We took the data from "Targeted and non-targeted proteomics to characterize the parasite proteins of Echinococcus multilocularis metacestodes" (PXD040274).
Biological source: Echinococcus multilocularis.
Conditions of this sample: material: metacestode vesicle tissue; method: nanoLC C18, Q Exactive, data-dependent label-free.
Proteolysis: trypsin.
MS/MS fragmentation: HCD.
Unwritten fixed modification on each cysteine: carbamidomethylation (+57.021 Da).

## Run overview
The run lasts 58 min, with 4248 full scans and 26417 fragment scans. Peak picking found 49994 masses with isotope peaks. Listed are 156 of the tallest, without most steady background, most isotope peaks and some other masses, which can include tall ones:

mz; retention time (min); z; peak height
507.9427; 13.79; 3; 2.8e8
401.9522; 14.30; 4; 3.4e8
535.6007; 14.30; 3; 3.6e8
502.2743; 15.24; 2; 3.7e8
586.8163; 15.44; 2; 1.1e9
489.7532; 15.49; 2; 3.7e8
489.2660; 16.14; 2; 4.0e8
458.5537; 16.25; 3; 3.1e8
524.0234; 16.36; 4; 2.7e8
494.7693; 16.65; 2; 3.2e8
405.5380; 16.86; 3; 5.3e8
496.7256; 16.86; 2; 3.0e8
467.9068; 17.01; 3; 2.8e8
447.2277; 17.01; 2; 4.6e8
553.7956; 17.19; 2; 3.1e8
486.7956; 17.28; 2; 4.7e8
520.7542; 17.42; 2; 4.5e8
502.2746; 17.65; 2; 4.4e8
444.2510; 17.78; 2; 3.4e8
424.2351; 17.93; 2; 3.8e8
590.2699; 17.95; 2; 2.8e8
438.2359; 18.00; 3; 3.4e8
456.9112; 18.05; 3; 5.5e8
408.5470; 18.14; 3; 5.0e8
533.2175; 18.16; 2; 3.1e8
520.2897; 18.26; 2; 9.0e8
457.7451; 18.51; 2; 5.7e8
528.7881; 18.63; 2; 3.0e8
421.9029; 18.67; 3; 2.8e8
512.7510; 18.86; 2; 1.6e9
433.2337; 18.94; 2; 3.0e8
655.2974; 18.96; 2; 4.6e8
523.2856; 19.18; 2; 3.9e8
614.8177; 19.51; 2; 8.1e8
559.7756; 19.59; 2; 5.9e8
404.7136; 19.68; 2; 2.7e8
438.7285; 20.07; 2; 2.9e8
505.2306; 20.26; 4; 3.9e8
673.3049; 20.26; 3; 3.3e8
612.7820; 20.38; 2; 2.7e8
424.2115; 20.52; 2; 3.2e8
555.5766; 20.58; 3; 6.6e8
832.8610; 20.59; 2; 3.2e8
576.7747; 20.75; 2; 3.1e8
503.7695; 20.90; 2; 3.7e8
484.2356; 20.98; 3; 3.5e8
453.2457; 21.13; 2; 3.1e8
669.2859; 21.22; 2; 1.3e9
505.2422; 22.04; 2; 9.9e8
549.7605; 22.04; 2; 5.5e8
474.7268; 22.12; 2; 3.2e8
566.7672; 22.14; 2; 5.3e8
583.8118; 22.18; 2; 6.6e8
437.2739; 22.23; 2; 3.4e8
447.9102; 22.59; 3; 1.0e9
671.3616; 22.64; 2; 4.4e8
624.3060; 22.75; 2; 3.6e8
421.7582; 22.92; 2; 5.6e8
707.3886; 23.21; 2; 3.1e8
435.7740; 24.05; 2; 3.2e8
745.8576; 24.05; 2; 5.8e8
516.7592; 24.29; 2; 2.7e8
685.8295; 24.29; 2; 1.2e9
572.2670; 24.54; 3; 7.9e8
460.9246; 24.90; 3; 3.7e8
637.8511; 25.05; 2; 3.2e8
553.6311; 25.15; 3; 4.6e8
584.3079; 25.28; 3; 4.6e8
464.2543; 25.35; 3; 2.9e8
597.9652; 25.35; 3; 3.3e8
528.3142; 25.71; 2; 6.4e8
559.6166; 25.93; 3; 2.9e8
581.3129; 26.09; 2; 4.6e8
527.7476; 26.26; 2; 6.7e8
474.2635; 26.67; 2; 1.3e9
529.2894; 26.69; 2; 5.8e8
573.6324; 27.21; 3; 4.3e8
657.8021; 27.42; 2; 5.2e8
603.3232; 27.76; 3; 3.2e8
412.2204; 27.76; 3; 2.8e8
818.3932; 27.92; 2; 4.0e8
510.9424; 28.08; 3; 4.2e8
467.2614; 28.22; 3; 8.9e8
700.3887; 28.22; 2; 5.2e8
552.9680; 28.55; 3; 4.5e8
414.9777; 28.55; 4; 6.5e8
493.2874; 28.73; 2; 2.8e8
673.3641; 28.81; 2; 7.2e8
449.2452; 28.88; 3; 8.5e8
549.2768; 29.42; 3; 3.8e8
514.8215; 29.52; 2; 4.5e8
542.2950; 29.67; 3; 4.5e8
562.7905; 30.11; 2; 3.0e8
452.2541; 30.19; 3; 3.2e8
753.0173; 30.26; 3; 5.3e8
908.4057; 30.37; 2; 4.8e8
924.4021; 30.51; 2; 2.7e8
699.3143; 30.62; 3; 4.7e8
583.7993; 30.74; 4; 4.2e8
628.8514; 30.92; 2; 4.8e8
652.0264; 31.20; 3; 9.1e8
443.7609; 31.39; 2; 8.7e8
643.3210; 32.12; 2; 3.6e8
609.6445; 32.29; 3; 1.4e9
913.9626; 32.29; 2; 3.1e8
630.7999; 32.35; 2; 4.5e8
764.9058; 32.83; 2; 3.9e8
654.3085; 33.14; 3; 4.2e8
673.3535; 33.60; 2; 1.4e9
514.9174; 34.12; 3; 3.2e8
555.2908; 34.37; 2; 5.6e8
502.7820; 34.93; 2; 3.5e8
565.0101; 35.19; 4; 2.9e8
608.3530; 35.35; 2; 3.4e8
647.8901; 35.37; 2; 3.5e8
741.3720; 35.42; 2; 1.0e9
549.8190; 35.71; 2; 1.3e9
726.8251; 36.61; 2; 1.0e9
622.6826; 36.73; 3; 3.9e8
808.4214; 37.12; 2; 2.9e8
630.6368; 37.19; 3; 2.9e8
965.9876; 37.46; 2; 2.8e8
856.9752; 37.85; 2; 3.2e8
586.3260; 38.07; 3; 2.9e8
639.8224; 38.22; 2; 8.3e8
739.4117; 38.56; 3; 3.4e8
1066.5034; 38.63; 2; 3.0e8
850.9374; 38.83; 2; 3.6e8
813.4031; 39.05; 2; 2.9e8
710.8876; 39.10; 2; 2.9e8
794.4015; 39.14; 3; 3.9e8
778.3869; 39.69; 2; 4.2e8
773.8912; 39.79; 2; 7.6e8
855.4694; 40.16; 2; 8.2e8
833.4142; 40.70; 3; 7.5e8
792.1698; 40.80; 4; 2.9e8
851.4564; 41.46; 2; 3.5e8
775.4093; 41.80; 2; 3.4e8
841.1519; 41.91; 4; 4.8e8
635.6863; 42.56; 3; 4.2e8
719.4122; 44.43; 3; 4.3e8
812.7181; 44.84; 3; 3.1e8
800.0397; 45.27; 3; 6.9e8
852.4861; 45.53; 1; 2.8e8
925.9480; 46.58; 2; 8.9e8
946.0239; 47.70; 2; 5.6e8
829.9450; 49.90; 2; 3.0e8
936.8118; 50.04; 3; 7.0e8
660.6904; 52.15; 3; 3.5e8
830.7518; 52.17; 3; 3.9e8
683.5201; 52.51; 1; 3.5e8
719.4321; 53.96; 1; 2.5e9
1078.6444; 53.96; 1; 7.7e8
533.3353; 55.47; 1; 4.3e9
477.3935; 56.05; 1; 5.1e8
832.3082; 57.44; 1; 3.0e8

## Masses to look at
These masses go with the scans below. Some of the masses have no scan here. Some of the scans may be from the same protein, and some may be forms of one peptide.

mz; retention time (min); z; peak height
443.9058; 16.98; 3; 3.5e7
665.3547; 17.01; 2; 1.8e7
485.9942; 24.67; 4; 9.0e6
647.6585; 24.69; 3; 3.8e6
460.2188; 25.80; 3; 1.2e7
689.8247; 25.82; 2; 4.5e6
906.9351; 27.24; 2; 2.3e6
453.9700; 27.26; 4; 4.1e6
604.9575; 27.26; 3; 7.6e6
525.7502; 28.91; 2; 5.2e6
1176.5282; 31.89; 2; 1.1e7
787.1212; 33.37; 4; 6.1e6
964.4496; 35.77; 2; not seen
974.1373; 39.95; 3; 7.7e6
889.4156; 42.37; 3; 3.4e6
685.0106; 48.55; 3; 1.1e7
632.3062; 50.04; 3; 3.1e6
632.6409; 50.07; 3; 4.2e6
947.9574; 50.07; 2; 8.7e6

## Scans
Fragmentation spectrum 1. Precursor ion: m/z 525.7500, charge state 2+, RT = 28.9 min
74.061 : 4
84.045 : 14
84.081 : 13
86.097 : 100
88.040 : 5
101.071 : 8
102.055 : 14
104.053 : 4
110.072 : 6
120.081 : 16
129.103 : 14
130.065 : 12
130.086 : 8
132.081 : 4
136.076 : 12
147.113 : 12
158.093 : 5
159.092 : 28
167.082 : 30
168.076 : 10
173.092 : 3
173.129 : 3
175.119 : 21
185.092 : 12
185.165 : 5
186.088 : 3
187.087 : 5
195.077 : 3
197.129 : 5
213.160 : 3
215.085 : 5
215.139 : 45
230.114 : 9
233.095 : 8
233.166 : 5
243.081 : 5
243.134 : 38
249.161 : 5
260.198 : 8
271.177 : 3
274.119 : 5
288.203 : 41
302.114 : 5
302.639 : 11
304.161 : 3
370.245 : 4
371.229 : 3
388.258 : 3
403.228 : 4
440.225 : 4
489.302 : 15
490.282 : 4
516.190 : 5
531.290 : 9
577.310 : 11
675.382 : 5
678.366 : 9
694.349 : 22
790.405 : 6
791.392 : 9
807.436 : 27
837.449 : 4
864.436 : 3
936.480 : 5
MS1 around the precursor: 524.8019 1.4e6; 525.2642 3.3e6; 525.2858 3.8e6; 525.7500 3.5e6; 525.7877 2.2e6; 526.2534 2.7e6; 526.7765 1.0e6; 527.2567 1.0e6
First choice: EMDWTQIK
Match confidence: 98%
What each peak is: 74.061 T immonium, 84.045 E-H2O immonium, 84.081 K-NH3 immonium, 86.097 L/I immonium, 88.040 D immonium, 101.071 Q immonium, 102.055 a1, 104.053 M immonium, 129.103 y1-H2O, 130.086 y1-NH3, 147.113 y1, 159.092 W immonium, 233.095 a2, 243.081 b2-H2O, 260.198 y2, 370.245 y3-H2O, 371.229 y3-NH3, 388.258 y3, 489.302 y4, 675.382 y5, 790.405 y6

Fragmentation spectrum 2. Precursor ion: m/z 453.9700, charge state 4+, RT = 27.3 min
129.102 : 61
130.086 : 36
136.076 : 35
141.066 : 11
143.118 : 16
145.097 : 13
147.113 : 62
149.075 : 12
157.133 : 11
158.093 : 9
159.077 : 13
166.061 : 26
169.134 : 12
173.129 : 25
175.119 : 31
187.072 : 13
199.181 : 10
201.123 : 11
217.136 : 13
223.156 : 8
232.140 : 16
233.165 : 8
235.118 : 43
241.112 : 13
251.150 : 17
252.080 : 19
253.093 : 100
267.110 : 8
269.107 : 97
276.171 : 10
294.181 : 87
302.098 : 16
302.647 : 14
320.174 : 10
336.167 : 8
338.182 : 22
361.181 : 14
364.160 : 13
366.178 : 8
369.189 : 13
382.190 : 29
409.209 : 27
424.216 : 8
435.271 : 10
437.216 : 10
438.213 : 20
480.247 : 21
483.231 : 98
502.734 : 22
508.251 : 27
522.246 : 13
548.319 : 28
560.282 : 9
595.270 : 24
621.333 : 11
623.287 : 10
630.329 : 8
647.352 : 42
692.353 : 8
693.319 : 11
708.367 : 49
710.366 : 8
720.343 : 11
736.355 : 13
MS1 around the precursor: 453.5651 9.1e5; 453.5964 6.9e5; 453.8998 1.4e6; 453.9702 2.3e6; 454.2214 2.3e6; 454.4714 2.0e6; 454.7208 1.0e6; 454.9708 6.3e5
First choice: MHLGTTPHELTDADFK
Match confidence: 99%
What each peak is: 129.102 y1-H2O, 130.086 y1-NH3, 147.113 y1, 241.112 a2, 269.107 b2, 276.171 y2-H2O, 294.181 y2, 302.098 int. DAD, 336.167 int. TPH, 364.160 int. PHE, 382.190 b3, 409.209 y3, 437.216 int. TTPH, 438.213 b8 2+, 480.247 y4, 502.734 b9 2+, 522.246 b5-H2O, 595.270 y5, 693.319 int. PHELTD, 720.343 b7-H2O
Looks chimeric with: RPDNPASLFEGR, charge 3, m/z 453.56; its peaks: 175.119 y1, 232.140 y2, 361.181 y3, 369.189 b3, 483.231 b4, 508.251 y4, 621.333 y5, 708.367 y6

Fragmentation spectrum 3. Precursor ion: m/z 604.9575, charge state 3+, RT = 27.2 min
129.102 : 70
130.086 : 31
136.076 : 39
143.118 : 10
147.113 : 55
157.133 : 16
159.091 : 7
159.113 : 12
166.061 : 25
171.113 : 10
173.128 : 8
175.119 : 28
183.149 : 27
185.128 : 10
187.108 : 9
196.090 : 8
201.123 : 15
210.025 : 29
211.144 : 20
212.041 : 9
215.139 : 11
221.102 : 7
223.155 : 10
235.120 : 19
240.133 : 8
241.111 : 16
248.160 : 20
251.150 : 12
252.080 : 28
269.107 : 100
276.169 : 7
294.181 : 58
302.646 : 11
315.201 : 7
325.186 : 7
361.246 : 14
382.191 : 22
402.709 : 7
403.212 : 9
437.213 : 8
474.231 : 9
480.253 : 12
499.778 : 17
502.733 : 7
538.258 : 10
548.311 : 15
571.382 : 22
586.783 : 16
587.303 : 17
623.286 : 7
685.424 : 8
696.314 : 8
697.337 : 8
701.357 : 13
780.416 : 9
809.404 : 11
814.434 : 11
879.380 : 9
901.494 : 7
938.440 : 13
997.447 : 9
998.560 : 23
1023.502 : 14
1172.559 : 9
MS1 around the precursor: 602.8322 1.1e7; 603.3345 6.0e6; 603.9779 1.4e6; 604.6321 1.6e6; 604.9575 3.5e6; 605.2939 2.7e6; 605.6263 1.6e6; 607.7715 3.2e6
The same neutral mass as scan 2, at another charge and at about the same time. Recurring here: scan 2's b2, b3, b9 2+, y1 and y2.
First choice: MHLGTTPHELTDADFK
Match confidence: 99%
What each peak is: 129.102 y1-H2O, 130.086 y1-NH3, 147.113 y1, 241.111 a2, 269.107 b2, 276.169 y2-H2O, 294.181 y2, 382.191 b3, 437.213 int. TTPH, 502.733 b9 2+, 538.258 y9 2+, 586.783 y10 2+, 696.314 y6, 809.404 y7, 938.440 y8, 1172.559 y10

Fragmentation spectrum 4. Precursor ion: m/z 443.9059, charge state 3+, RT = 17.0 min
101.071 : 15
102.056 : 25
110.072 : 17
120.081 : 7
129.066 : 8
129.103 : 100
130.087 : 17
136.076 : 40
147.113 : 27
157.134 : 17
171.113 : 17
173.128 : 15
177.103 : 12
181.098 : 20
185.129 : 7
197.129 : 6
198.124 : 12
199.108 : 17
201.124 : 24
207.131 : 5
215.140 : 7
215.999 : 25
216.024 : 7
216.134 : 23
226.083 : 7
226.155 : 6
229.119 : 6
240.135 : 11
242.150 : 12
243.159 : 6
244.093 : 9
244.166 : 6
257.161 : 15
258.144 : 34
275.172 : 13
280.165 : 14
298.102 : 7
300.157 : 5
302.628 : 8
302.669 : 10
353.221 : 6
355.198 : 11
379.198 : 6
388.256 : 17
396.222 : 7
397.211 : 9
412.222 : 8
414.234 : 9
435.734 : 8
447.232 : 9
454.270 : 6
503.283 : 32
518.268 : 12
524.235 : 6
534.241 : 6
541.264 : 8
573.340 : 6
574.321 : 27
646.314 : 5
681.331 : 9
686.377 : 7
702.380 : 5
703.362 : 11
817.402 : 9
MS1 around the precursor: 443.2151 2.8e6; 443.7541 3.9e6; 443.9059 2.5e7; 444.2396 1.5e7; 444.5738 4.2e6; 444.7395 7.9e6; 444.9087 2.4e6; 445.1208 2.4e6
First choice: SKPTVNEADLQK
Match confidence: 99%
What each peak is: 101.071 Q immonium, 102.056 E immonium, 129.103 y1-H2O, 130.087 y1-NH3, 147.113 y1, 198.124 b2-H2O, 199.108 b2-NH3, 216.134 b2, 257.161 y2-H2O, 258.144 y2-NH3, 275.172 y2, 300.157 int. ADL, 388.256 y3, 396.222 b4-H2O, 397.211 b4-NH3, 412.222 int. PTVN, 414.234 b4, 503.283 y4, 541.264 int. PTVNE, 574.321 y5, 703.362 y6, 817.402 y7

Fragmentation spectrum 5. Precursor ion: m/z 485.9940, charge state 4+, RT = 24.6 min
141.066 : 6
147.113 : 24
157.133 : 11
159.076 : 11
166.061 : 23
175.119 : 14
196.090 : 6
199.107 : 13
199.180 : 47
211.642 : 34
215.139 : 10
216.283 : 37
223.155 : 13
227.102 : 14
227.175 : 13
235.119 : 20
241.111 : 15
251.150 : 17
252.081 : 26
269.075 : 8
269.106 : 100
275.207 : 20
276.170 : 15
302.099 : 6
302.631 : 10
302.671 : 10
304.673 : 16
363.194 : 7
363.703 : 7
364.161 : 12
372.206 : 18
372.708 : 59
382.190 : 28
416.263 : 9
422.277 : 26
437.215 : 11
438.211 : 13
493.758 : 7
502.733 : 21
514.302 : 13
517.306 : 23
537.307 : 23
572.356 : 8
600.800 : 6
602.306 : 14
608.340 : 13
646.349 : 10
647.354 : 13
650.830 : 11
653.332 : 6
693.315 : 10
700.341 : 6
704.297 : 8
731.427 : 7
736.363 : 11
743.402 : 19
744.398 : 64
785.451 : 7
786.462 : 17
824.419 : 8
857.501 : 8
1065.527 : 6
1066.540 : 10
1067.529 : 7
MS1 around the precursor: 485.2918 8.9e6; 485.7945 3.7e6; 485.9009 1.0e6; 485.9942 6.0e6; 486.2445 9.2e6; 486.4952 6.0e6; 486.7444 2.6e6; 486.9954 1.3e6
Relative to scan 2, the neutral mass is about 128.10 Da heavier. The peaks in common include scan 2's b2, b3, b8 2+, b9 2+ and y1. Moved by the same mass: that scan's y2 to 422.277 (y3 here), y3 to 537.307 (y4 here), y4 to 608.340 (y5 here).
First choice: MHLGTTPHELTDADFKK
Match confidence: 99%
What each peak is: 147.113 y1, 211.642 y3 2+, 241.111 a2, 269.106 b2, 275.207 y2, 302.099 int. DAD, 304.673 y5 2+, 364.161 int. PHE, 382.190 b3, 422.277 y3, 437.215 int. TTPH, 438.211 b8 2+, 502.733 b9 2+, 537.307 y4, 600.800 b11-H2O 2+, 602.306 y10 2+, 608.340 y5, 650.830 y11 2+, 693.315 int. PHELTD, 824.419 y7, 1066.540 y9
Looks chimeric with: LIPETGLAR, charge 2, m/z 485.29; its peaks: 175.119 y1, 227.175 b2, 416.263 y4, 517.306 y5, 646.349 y6, 743.402 y7

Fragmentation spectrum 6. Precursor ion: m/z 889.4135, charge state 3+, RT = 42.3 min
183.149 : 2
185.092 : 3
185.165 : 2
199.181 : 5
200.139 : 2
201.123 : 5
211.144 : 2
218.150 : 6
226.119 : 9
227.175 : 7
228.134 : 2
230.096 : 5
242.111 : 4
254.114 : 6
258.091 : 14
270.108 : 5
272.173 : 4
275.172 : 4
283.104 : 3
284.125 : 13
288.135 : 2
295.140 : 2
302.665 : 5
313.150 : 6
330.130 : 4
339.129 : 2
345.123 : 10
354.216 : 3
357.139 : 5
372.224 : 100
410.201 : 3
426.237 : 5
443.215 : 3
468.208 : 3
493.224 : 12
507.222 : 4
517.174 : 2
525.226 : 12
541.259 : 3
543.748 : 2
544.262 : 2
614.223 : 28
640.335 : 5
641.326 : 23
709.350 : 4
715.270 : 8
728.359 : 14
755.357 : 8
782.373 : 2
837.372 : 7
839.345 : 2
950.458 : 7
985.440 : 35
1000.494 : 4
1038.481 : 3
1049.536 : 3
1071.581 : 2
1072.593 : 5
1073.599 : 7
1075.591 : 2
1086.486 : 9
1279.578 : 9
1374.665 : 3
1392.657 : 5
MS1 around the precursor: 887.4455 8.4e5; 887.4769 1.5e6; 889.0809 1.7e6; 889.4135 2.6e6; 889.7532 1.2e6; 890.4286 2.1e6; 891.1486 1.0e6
First choice: GPSPADPSQIVDDLWTPCSPGDPGAK selected as M+2
Match confidence: 98%
What each peak is: 185.092 int. PS, 200.139 y2-H2O, 201.123 y2-NH3, 218.150 y2, 226.119 int. PGA, 230.096 int. PC-CO, 242.111 b3, 258.091 int. PC, 270.108 int. PGD, 275.172 y3, 284.125 int. PAD, 288.135 int. WT, 295.140 int. PSQ-H2O, 313.150 int. PSQ, 330.130 int. VDD, 345.123 int. PCS, 354.216 y4-H2O, 357.139 int. SPGD, 372.224 y4, 410.201 b5, 426.237 int. PSQI, 443.215 int. IVDD, 468.208 int. PSPAD, 493.224 y10 2+, 507.222 b6-H2O, 525.226 b6, 543.748 y11 2+, 614.223 int. PCSPGD, 641.326 y7, 728.359 y8, 837.372 b9, 950.458 b10, 985.440 y10, 1049.536 b11, 1086.486 y11, 1279.578 b13, 1374.665 b14-H2O, 1392.657 b14

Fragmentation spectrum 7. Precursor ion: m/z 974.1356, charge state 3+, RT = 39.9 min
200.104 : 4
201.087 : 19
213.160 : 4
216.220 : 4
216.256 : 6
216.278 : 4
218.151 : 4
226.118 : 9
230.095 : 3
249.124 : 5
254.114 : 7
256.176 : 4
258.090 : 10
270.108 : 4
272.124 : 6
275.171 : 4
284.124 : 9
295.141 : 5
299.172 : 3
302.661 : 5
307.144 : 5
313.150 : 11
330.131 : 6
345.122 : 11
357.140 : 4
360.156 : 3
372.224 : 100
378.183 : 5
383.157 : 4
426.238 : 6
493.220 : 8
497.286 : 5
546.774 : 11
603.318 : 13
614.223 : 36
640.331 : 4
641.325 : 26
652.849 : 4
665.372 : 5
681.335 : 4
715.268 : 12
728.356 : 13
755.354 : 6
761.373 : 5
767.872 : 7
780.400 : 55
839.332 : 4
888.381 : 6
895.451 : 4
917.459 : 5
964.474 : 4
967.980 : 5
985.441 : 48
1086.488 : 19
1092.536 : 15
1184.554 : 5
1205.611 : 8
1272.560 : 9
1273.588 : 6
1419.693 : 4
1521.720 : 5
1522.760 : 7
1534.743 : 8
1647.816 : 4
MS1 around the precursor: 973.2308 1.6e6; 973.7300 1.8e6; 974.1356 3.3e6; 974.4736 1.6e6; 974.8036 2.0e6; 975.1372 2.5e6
First choice: VRGPSPADPSQIVDDLWTPCSPGDPGAK selected as M+1
Match confidence: 99%
What each peak is: 213.160 int. IV, 218.151 y2, 226.118 int. PGA, 230.095 int. PC-CO, 256.176 b2, 258.090 int. PC, 270.108 int. PGD, 275.171 y3, 284.124 int. PAD, 295.141 int. PSQ-H2O, 313.150 int. PSQ, 330.131 int. VDD, 345.122 int. PCS, 357.140 int. SPGD, 372.224 y4, 493.220 y10 2+, 497.286 b5, 546.774 b11 2+, 603.318 b12 2+, 614.223 int. PCSPGD, 640.331 int. PSQIVD, 641.325 y7, 652.849 b13 2+, 665.372 b7, 728.356 y8, 767.872 b15 2+, 780.400 b8, 888.381 y9, 917.459 b17 2+, 964.474 b10, 967.980 b18 2+, 985.441 y10, 1086.488 y11, 1092.536 b11, 1205.611 b12, 1272.560 y12, 1534.743 b15, 1647.816 b16

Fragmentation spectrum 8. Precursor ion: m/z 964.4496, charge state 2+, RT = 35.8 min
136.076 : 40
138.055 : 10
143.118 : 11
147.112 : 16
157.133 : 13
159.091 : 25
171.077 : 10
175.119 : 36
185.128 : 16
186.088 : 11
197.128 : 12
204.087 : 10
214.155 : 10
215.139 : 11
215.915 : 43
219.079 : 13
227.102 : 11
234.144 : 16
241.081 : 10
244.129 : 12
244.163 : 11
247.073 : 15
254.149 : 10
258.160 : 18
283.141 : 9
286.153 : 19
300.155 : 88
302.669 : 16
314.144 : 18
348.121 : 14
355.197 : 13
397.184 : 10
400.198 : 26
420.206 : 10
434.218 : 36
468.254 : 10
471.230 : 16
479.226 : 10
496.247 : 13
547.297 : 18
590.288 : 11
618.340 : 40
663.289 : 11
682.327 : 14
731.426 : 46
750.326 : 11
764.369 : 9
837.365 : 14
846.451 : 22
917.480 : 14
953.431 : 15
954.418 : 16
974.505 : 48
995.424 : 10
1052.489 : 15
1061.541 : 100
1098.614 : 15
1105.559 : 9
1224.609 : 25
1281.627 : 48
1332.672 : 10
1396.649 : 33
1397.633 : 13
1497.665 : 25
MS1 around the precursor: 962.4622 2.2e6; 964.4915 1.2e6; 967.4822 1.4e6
First choice: LADMTDGYSGADIAICVR
Match confidence: 99%
What each peak is: 136.076 Y immonium, 157.133 a2, 175.119 y1, 185.128 b2, 219.079 int. DM-CO, 247.073 int. DM, 300.155 b3, 348.121 int. DMT, 434.218 y3, 547.297 y4, 618.340 y5, 731.426 y6, 846.451 y7, 917.480 y8, 974.505 y9, 1061.541 y10, 1224.609 y11, 1281.627 y12, 1396.649 y13

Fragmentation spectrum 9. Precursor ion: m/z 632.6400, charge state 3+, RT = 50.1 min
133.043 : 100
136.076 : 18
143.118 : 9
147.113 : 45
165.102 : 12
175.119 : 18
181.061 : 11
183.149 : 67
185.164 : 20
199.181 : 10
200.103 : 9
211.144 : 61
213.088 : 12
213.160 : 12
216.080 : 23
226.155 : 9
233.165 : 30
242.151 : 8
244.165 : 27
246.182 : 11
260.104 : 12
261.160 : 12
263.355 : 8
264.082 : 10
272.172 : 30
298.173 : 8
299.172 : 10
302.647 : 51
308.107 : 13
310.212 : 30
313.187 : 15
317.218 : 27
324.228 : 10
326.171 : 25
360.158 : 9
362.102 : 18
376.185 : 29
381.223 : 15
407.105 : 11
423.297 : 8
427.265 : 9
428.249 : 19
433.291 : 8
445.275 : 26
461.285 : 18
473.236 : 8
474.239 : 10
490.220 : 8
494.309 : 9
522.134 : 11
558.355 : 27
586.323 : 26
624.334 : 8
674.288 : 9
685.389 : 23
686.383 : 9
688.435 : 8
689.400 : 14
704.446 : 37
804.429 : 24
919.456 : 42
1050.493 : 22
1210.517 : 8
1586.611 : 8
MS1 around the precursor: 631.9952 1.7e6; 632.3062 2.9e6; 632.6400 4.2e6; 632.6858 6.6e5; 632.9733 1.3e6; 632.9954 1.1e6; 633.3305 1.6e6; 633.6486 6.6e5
First choice: LFDPIVCMDDMIQAVK selected as M+1
Match confidence: 99%
What each peak is: 133.043 C(cam) immonium, 147.113 y1, 233.165 a2, 246.182 y2, 261.160 b2, 299.172 int. QAV, 310.212 int. PIV, 313.187 int. IQA, 317.218 y3, 326.171 int. DPI, 360.158 int. DMI, 362.102 int. MDD, 376.185 b3, 407.105 int. CMD, 427.265 y4-H2O, 428.249 y4-NH3, 445.275 y4, 473.236 b4, 522.134 int. CMDD, 558.355 y5, 586.323 b5, 685.389 b6, 689.400 y6, 804.429 y7, 919.456 y8, 1050.493 y9, 1210.517 y10

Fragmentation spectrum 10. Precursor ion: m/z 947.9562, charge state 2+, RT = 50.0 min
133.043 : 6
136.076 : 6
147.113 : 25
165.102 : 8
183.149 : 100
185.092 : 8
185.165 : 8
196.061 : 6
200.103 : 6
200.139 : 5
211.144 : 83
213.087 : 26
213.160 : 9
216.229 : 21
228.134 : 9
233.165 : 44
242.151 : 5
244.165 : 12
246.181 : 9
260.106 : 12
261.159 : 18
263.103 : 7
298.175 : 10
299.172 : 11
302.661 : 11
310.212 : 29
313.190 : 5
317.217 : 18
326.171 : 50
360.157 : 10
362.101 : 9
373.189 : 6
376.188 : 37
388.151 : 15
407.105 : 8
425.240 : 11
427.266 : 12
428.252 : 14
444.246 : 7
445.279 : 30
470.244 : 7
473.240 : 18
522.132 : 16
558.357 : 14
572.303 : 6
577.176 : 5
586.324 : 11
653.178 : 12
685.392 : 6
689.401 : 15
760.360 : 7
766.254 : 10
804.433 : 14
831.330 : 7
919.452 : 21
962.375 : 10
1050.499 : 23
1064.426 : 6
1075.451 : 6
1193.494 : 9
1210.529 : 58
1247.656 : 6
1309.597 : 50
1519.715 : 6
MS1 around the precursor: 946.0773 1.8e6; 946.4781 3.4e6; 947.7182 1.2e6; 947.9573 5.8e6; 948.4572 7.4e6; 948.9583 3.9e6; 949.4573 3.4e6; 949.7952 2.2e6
First choice: LFDPIVCMDDMIQAVK
Match confidence: 99%
What each peak is: 133.043 C(cam) immonium, 147.113 y1, 183.149 int. PI-CO, 185.092 int. DP-CO, 185.165 int. IV-CO, 200.103 int. QA, 211.144 int. PI, 213.087 int. DP, 213.160 int. IV, 233.165 a2, 242.151 int. IQ, 246.181 y2, 260.106 int. VC, 261.159 b2, 263.103 int. FD, 299.172 int. QAV, 310.212 int. PIV, 317.217 y3, 326.171 int. DPI, 360.157 int. FDP, 362.101 int. MDD, 373.189 int. IVC, 376.188 b3, 407.105 int. CMD, 425.240 int. DPIV, 427.266 y4-H2O, 428.252 y4-NH3, 445.279 y4, 470.244 int. PIVC, 473.240 b4, 522.132 int. CMDD, 558.357 y5, 586.324 b5, 685.392 b6, 689.401 y6, 760.360 y13 2+, 804.433 y7, 919.452 y8, 1050.499 y9, 1193.494 y10-NH3, 1210.529 y10, 1309.597 y11, 1519.715 y13

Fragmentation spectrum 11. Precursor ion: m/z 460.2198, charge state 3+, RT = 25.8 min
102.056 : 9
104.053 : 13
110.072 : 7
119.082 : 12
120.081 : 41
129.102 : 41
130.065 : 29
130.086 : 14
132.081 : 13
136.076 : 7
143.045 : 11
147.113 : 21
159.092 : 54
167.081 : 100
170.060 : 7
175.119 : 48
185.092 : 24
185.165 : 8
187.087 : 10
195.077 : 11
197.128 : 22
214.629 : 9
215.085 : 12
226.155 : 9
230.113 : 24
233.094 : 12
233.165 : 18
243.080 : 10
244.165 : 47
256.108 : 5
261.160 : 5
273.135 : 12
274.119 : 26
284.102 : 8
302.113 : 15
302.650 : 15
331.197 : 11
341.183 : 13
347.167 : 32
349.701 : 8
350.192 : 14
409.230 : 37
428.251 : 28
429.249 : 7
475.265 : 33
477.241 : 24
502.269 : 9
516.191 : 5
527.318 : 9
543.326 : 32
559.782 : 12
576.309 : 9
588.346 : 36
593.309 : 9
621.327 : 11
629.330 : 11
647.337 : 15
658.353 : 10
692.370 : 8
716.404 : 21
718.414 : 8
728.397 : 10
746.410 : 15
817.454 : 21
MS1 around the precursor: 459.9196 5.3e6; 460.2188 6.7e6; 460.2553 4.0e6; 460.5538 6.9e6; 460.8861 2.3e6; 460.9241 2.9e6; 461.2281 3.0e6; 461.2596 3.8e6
Against scan 1, the neutral mass is about 328.15 Da heavier. Shifted by that mass: that scan's y1 to 475.265 (y4 here), y2 to 588.346 (y5 here), y3 to 716.404 (y6 here), y4 to 817.454 (y7 here).
First choice: EMDWTQIKGDR
Match confidence: 99%
What each peak is: 102.056 a1, 104.053 M immonium, 159.092 W immonium, 175.119 y1, 233.094 a2, 243.080 b2-H2O, 347.167 y3, 349.701 y6-H2O 2+, 350.192 y6-NH3 2+, 409.230 y7 2+, 475.265 y4, 502.269 y8 2+, 559.782 y9 2+, 588.346 y5, 716.404 y6, 817.454 y7

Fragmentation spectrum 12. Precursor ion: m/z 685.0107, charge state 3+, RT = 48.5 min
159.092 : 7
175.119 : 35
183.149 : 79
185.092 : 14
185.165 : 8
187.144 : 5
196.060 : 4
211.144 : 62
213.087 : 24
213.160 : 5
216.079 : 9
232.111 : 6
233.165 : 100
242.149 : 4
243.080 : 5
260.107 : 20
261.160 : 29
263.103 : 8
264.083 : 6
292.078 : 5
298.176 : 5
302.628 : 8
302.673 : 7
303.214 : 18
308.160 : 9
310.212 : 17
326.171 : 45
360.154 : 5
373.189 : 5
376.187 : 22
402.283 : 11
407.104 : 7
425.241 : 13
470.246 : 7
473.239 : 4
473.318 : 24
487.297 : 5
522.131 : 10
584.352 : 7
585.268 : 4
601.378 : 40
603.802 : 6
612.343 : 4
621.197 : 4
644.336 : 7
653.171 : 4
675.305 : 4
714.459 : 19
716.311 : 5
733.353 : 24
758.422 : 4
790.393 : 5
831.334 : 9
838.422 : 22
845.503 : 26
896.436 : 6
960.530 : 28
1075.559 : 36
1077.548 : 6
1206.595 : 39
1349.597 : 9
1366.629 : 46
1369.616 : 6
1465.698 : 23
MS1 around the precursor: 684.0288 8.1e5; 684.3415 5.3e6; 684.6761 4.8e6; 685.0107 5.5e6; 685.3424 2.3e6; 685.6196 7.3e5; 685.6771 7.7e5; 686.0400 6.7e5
First choice: LFDPIVCMDDMIQAVKR selected as M+2
Match confidence: 99%
What each peak is: 175.119 y1, 183.149 int. PI-CO, 185.092 int. DP-CO, 185.165 int. IV-CO, 211.144 int. PI, 213.087 int. DP, 213.160 int. IV, 232.111 int. VC-CO, 233.165 a2, 242.149 int. IQ, 260.107 int. VC, 261.160 b2, 263.103 int. FD, 264.083 int. CM-CO, 292.078 int. CM, 303.214 y2, 310.212 int. PIV, 326.171 int. DPI, 360.154 int. FDP, 373.189 int. IVC, 376.187 b3, 402.283 y3, 407.104 int. CMD, 425.241 int. DPIV, 470.246 int. PIVC, 473.239 b4, 473.318 y4, 522.131 int. CMDD, 584.352 y5-NH3, 601.378 y5, 603.802 y10 2+, 675.305 y11-NH3 2+, 714.459 y6, 716.311 int. PIVCMD, 733.353 y12 2+, 838.422 y14 2+, 845.503 y7, 960.530 y8, 1075.559 y9, 1206.595 y10, 1349.597 y11-NH3, 1366.629 y11, 1465.698 y12

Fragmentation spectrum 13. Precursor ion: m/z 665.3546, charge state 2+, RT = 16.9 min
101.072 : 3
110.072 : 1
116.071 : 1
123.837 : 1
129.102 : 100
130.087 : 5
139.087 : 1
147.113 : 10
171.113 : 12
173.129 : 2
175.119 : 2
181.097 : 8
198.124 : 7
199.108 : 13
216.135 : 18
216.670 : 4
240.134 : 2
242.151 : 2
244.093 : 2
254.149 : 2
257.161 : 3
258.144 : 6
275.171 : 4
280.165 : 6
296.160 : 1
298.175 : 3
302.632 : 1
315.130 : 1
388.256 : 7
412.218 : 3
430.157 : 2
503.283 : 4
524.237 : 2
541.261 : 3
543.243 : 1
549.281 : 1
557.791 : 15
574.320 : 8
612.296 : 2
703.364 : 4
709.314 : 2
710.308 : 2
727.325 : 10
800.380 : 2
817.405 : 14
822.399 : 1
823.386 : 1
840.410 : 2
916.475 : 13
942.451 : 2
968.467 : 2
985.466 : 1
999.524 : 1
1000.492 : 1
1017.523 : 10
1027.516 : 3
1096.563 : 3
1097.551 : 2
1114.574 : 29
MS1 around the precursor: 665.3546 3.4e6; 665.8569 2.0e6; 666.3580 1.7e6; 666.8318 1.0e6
Same neutral mass as scan 4, at another charge and at about the same time. Recurring here: that scan's b2, y1, y2, y3, y4, y5, y6 and y7.
First choice: SKPTVNEADLQK
Match confidence: 99%
What each peak is: 101.072 Q immonium, 129.102 y1-H2O, 130.087 y1-NH3, 147.113 y1, 198.124 b2-H2O, 199.108 b2-NH3, 216.135 b2, 242.151 int. LQ, 244.093 int. NE, 257.161 y2-H2O, 258.144 y2-NH3, 275.171 y2, 280.165 int. PTV-H2O, 296.160 b3-NH3, 298.175 int. PTV, 315.130 int. NEA, 388.256 y3, 412.218 int. PTVN, 430.157 int. NEAD, 503.283 y4, 541.261 int. PTVNE, 549.281 y10-NH3 2+, 557.791 y10 2+, 574.320 y5, 612.296 int. PTVNEA, 703.364 y6, 800.380 y7-NH3, 817.405 y7, 916.475 y8, 942.451 b9, 1000.492 y9-NH3, 1017.523 y9, 1096.563 y10-H2O, 1097.551 y10-NH3, 1114.574 y10

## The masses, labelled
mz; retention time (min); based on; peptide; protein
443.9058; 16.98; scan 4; SKPTVNEADLQK; vesicle-fusing ATPase (A0A068XZF4)
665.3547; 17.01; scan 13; SKPTVNEADLQK; vesicle-fusing ATPase (A0A068XZF4)
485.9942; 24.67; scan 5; MHLGTTPHELTDADFKK; vesicle-fusing ATPase (A0A068XZF4)
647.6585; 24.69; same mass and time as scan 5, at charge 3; MHLGTTPHELTDADFKK; vesicle-fusing ATPase (A0A068XZF4)
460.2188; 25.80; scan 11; EMDWTQIKGDR; vesicle-fusing ATPase (A0A068XZF4)
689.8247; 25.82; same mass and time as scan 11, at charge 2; EMDWTQIKGDR; vesicle-fusing ATPase (A0A068XZF4)
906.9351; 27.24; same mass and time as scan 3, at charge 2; MHLGTTPHELTDADFK; vesicle-fusing ATPase (A0A068XZF4)
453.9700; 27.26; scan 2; MHLGTTPHELTDADFK; vesicle-fusing ATPase (A0A068XZF4)
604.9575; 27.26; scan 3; MHLGTTPHELTDADFK; vesicle-fusing ATPase (A0A068XZF4)
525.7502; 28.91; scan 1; EMDWTQIK; vesicle-fusing ATPase (A0A068XZF4)
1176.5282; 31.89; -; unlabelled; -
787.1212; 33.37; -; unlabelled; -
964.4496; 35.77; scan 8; LADMTDGYSGADIAICVR; vesicle-fusing ATPase (A0A068XZF4)
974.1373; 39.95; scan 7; VRGPSPADPSQIVDDLWTPCSPGDPGAK selected as M+1; vesicle-fusing ATPase (A0A068XZF4)
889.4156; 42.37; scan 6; GPSPADPSQIVDDLWTPCSPGDPGAK selected as M+2; vesicle-fusing ATPase (A0A068XZF4)
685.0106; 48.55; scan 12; LFDPIVCMDDMIQAVKR selected as M+2; vesicle-fusing ATPase (A0A068XZF4)
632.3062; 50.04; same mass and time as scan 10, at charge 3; LFDPIVCMDDMIQAVK; vesicle-fusing ATPase (A0A068XZF4)
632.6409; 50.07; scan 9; LFDPIVCMDDMIQAVK selected as M+1; vesicle-fusing ATPase (A0A068XZF4)
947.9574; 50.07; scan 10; LFDPIVCMDDMIQAVK; vesicle-fusing ATPase (A0A068XZF4)

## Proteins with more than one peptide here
- Scans 1, 2, 3, 4, 5, 6, 7, 8, 9, 10, 11, 12 and 13: 10 peptides of vesicle-fusing ATPase (EmuJ_000486200, A0A068XZF4). These scans cover residues 305-339 and 358-425 of its 437 residues.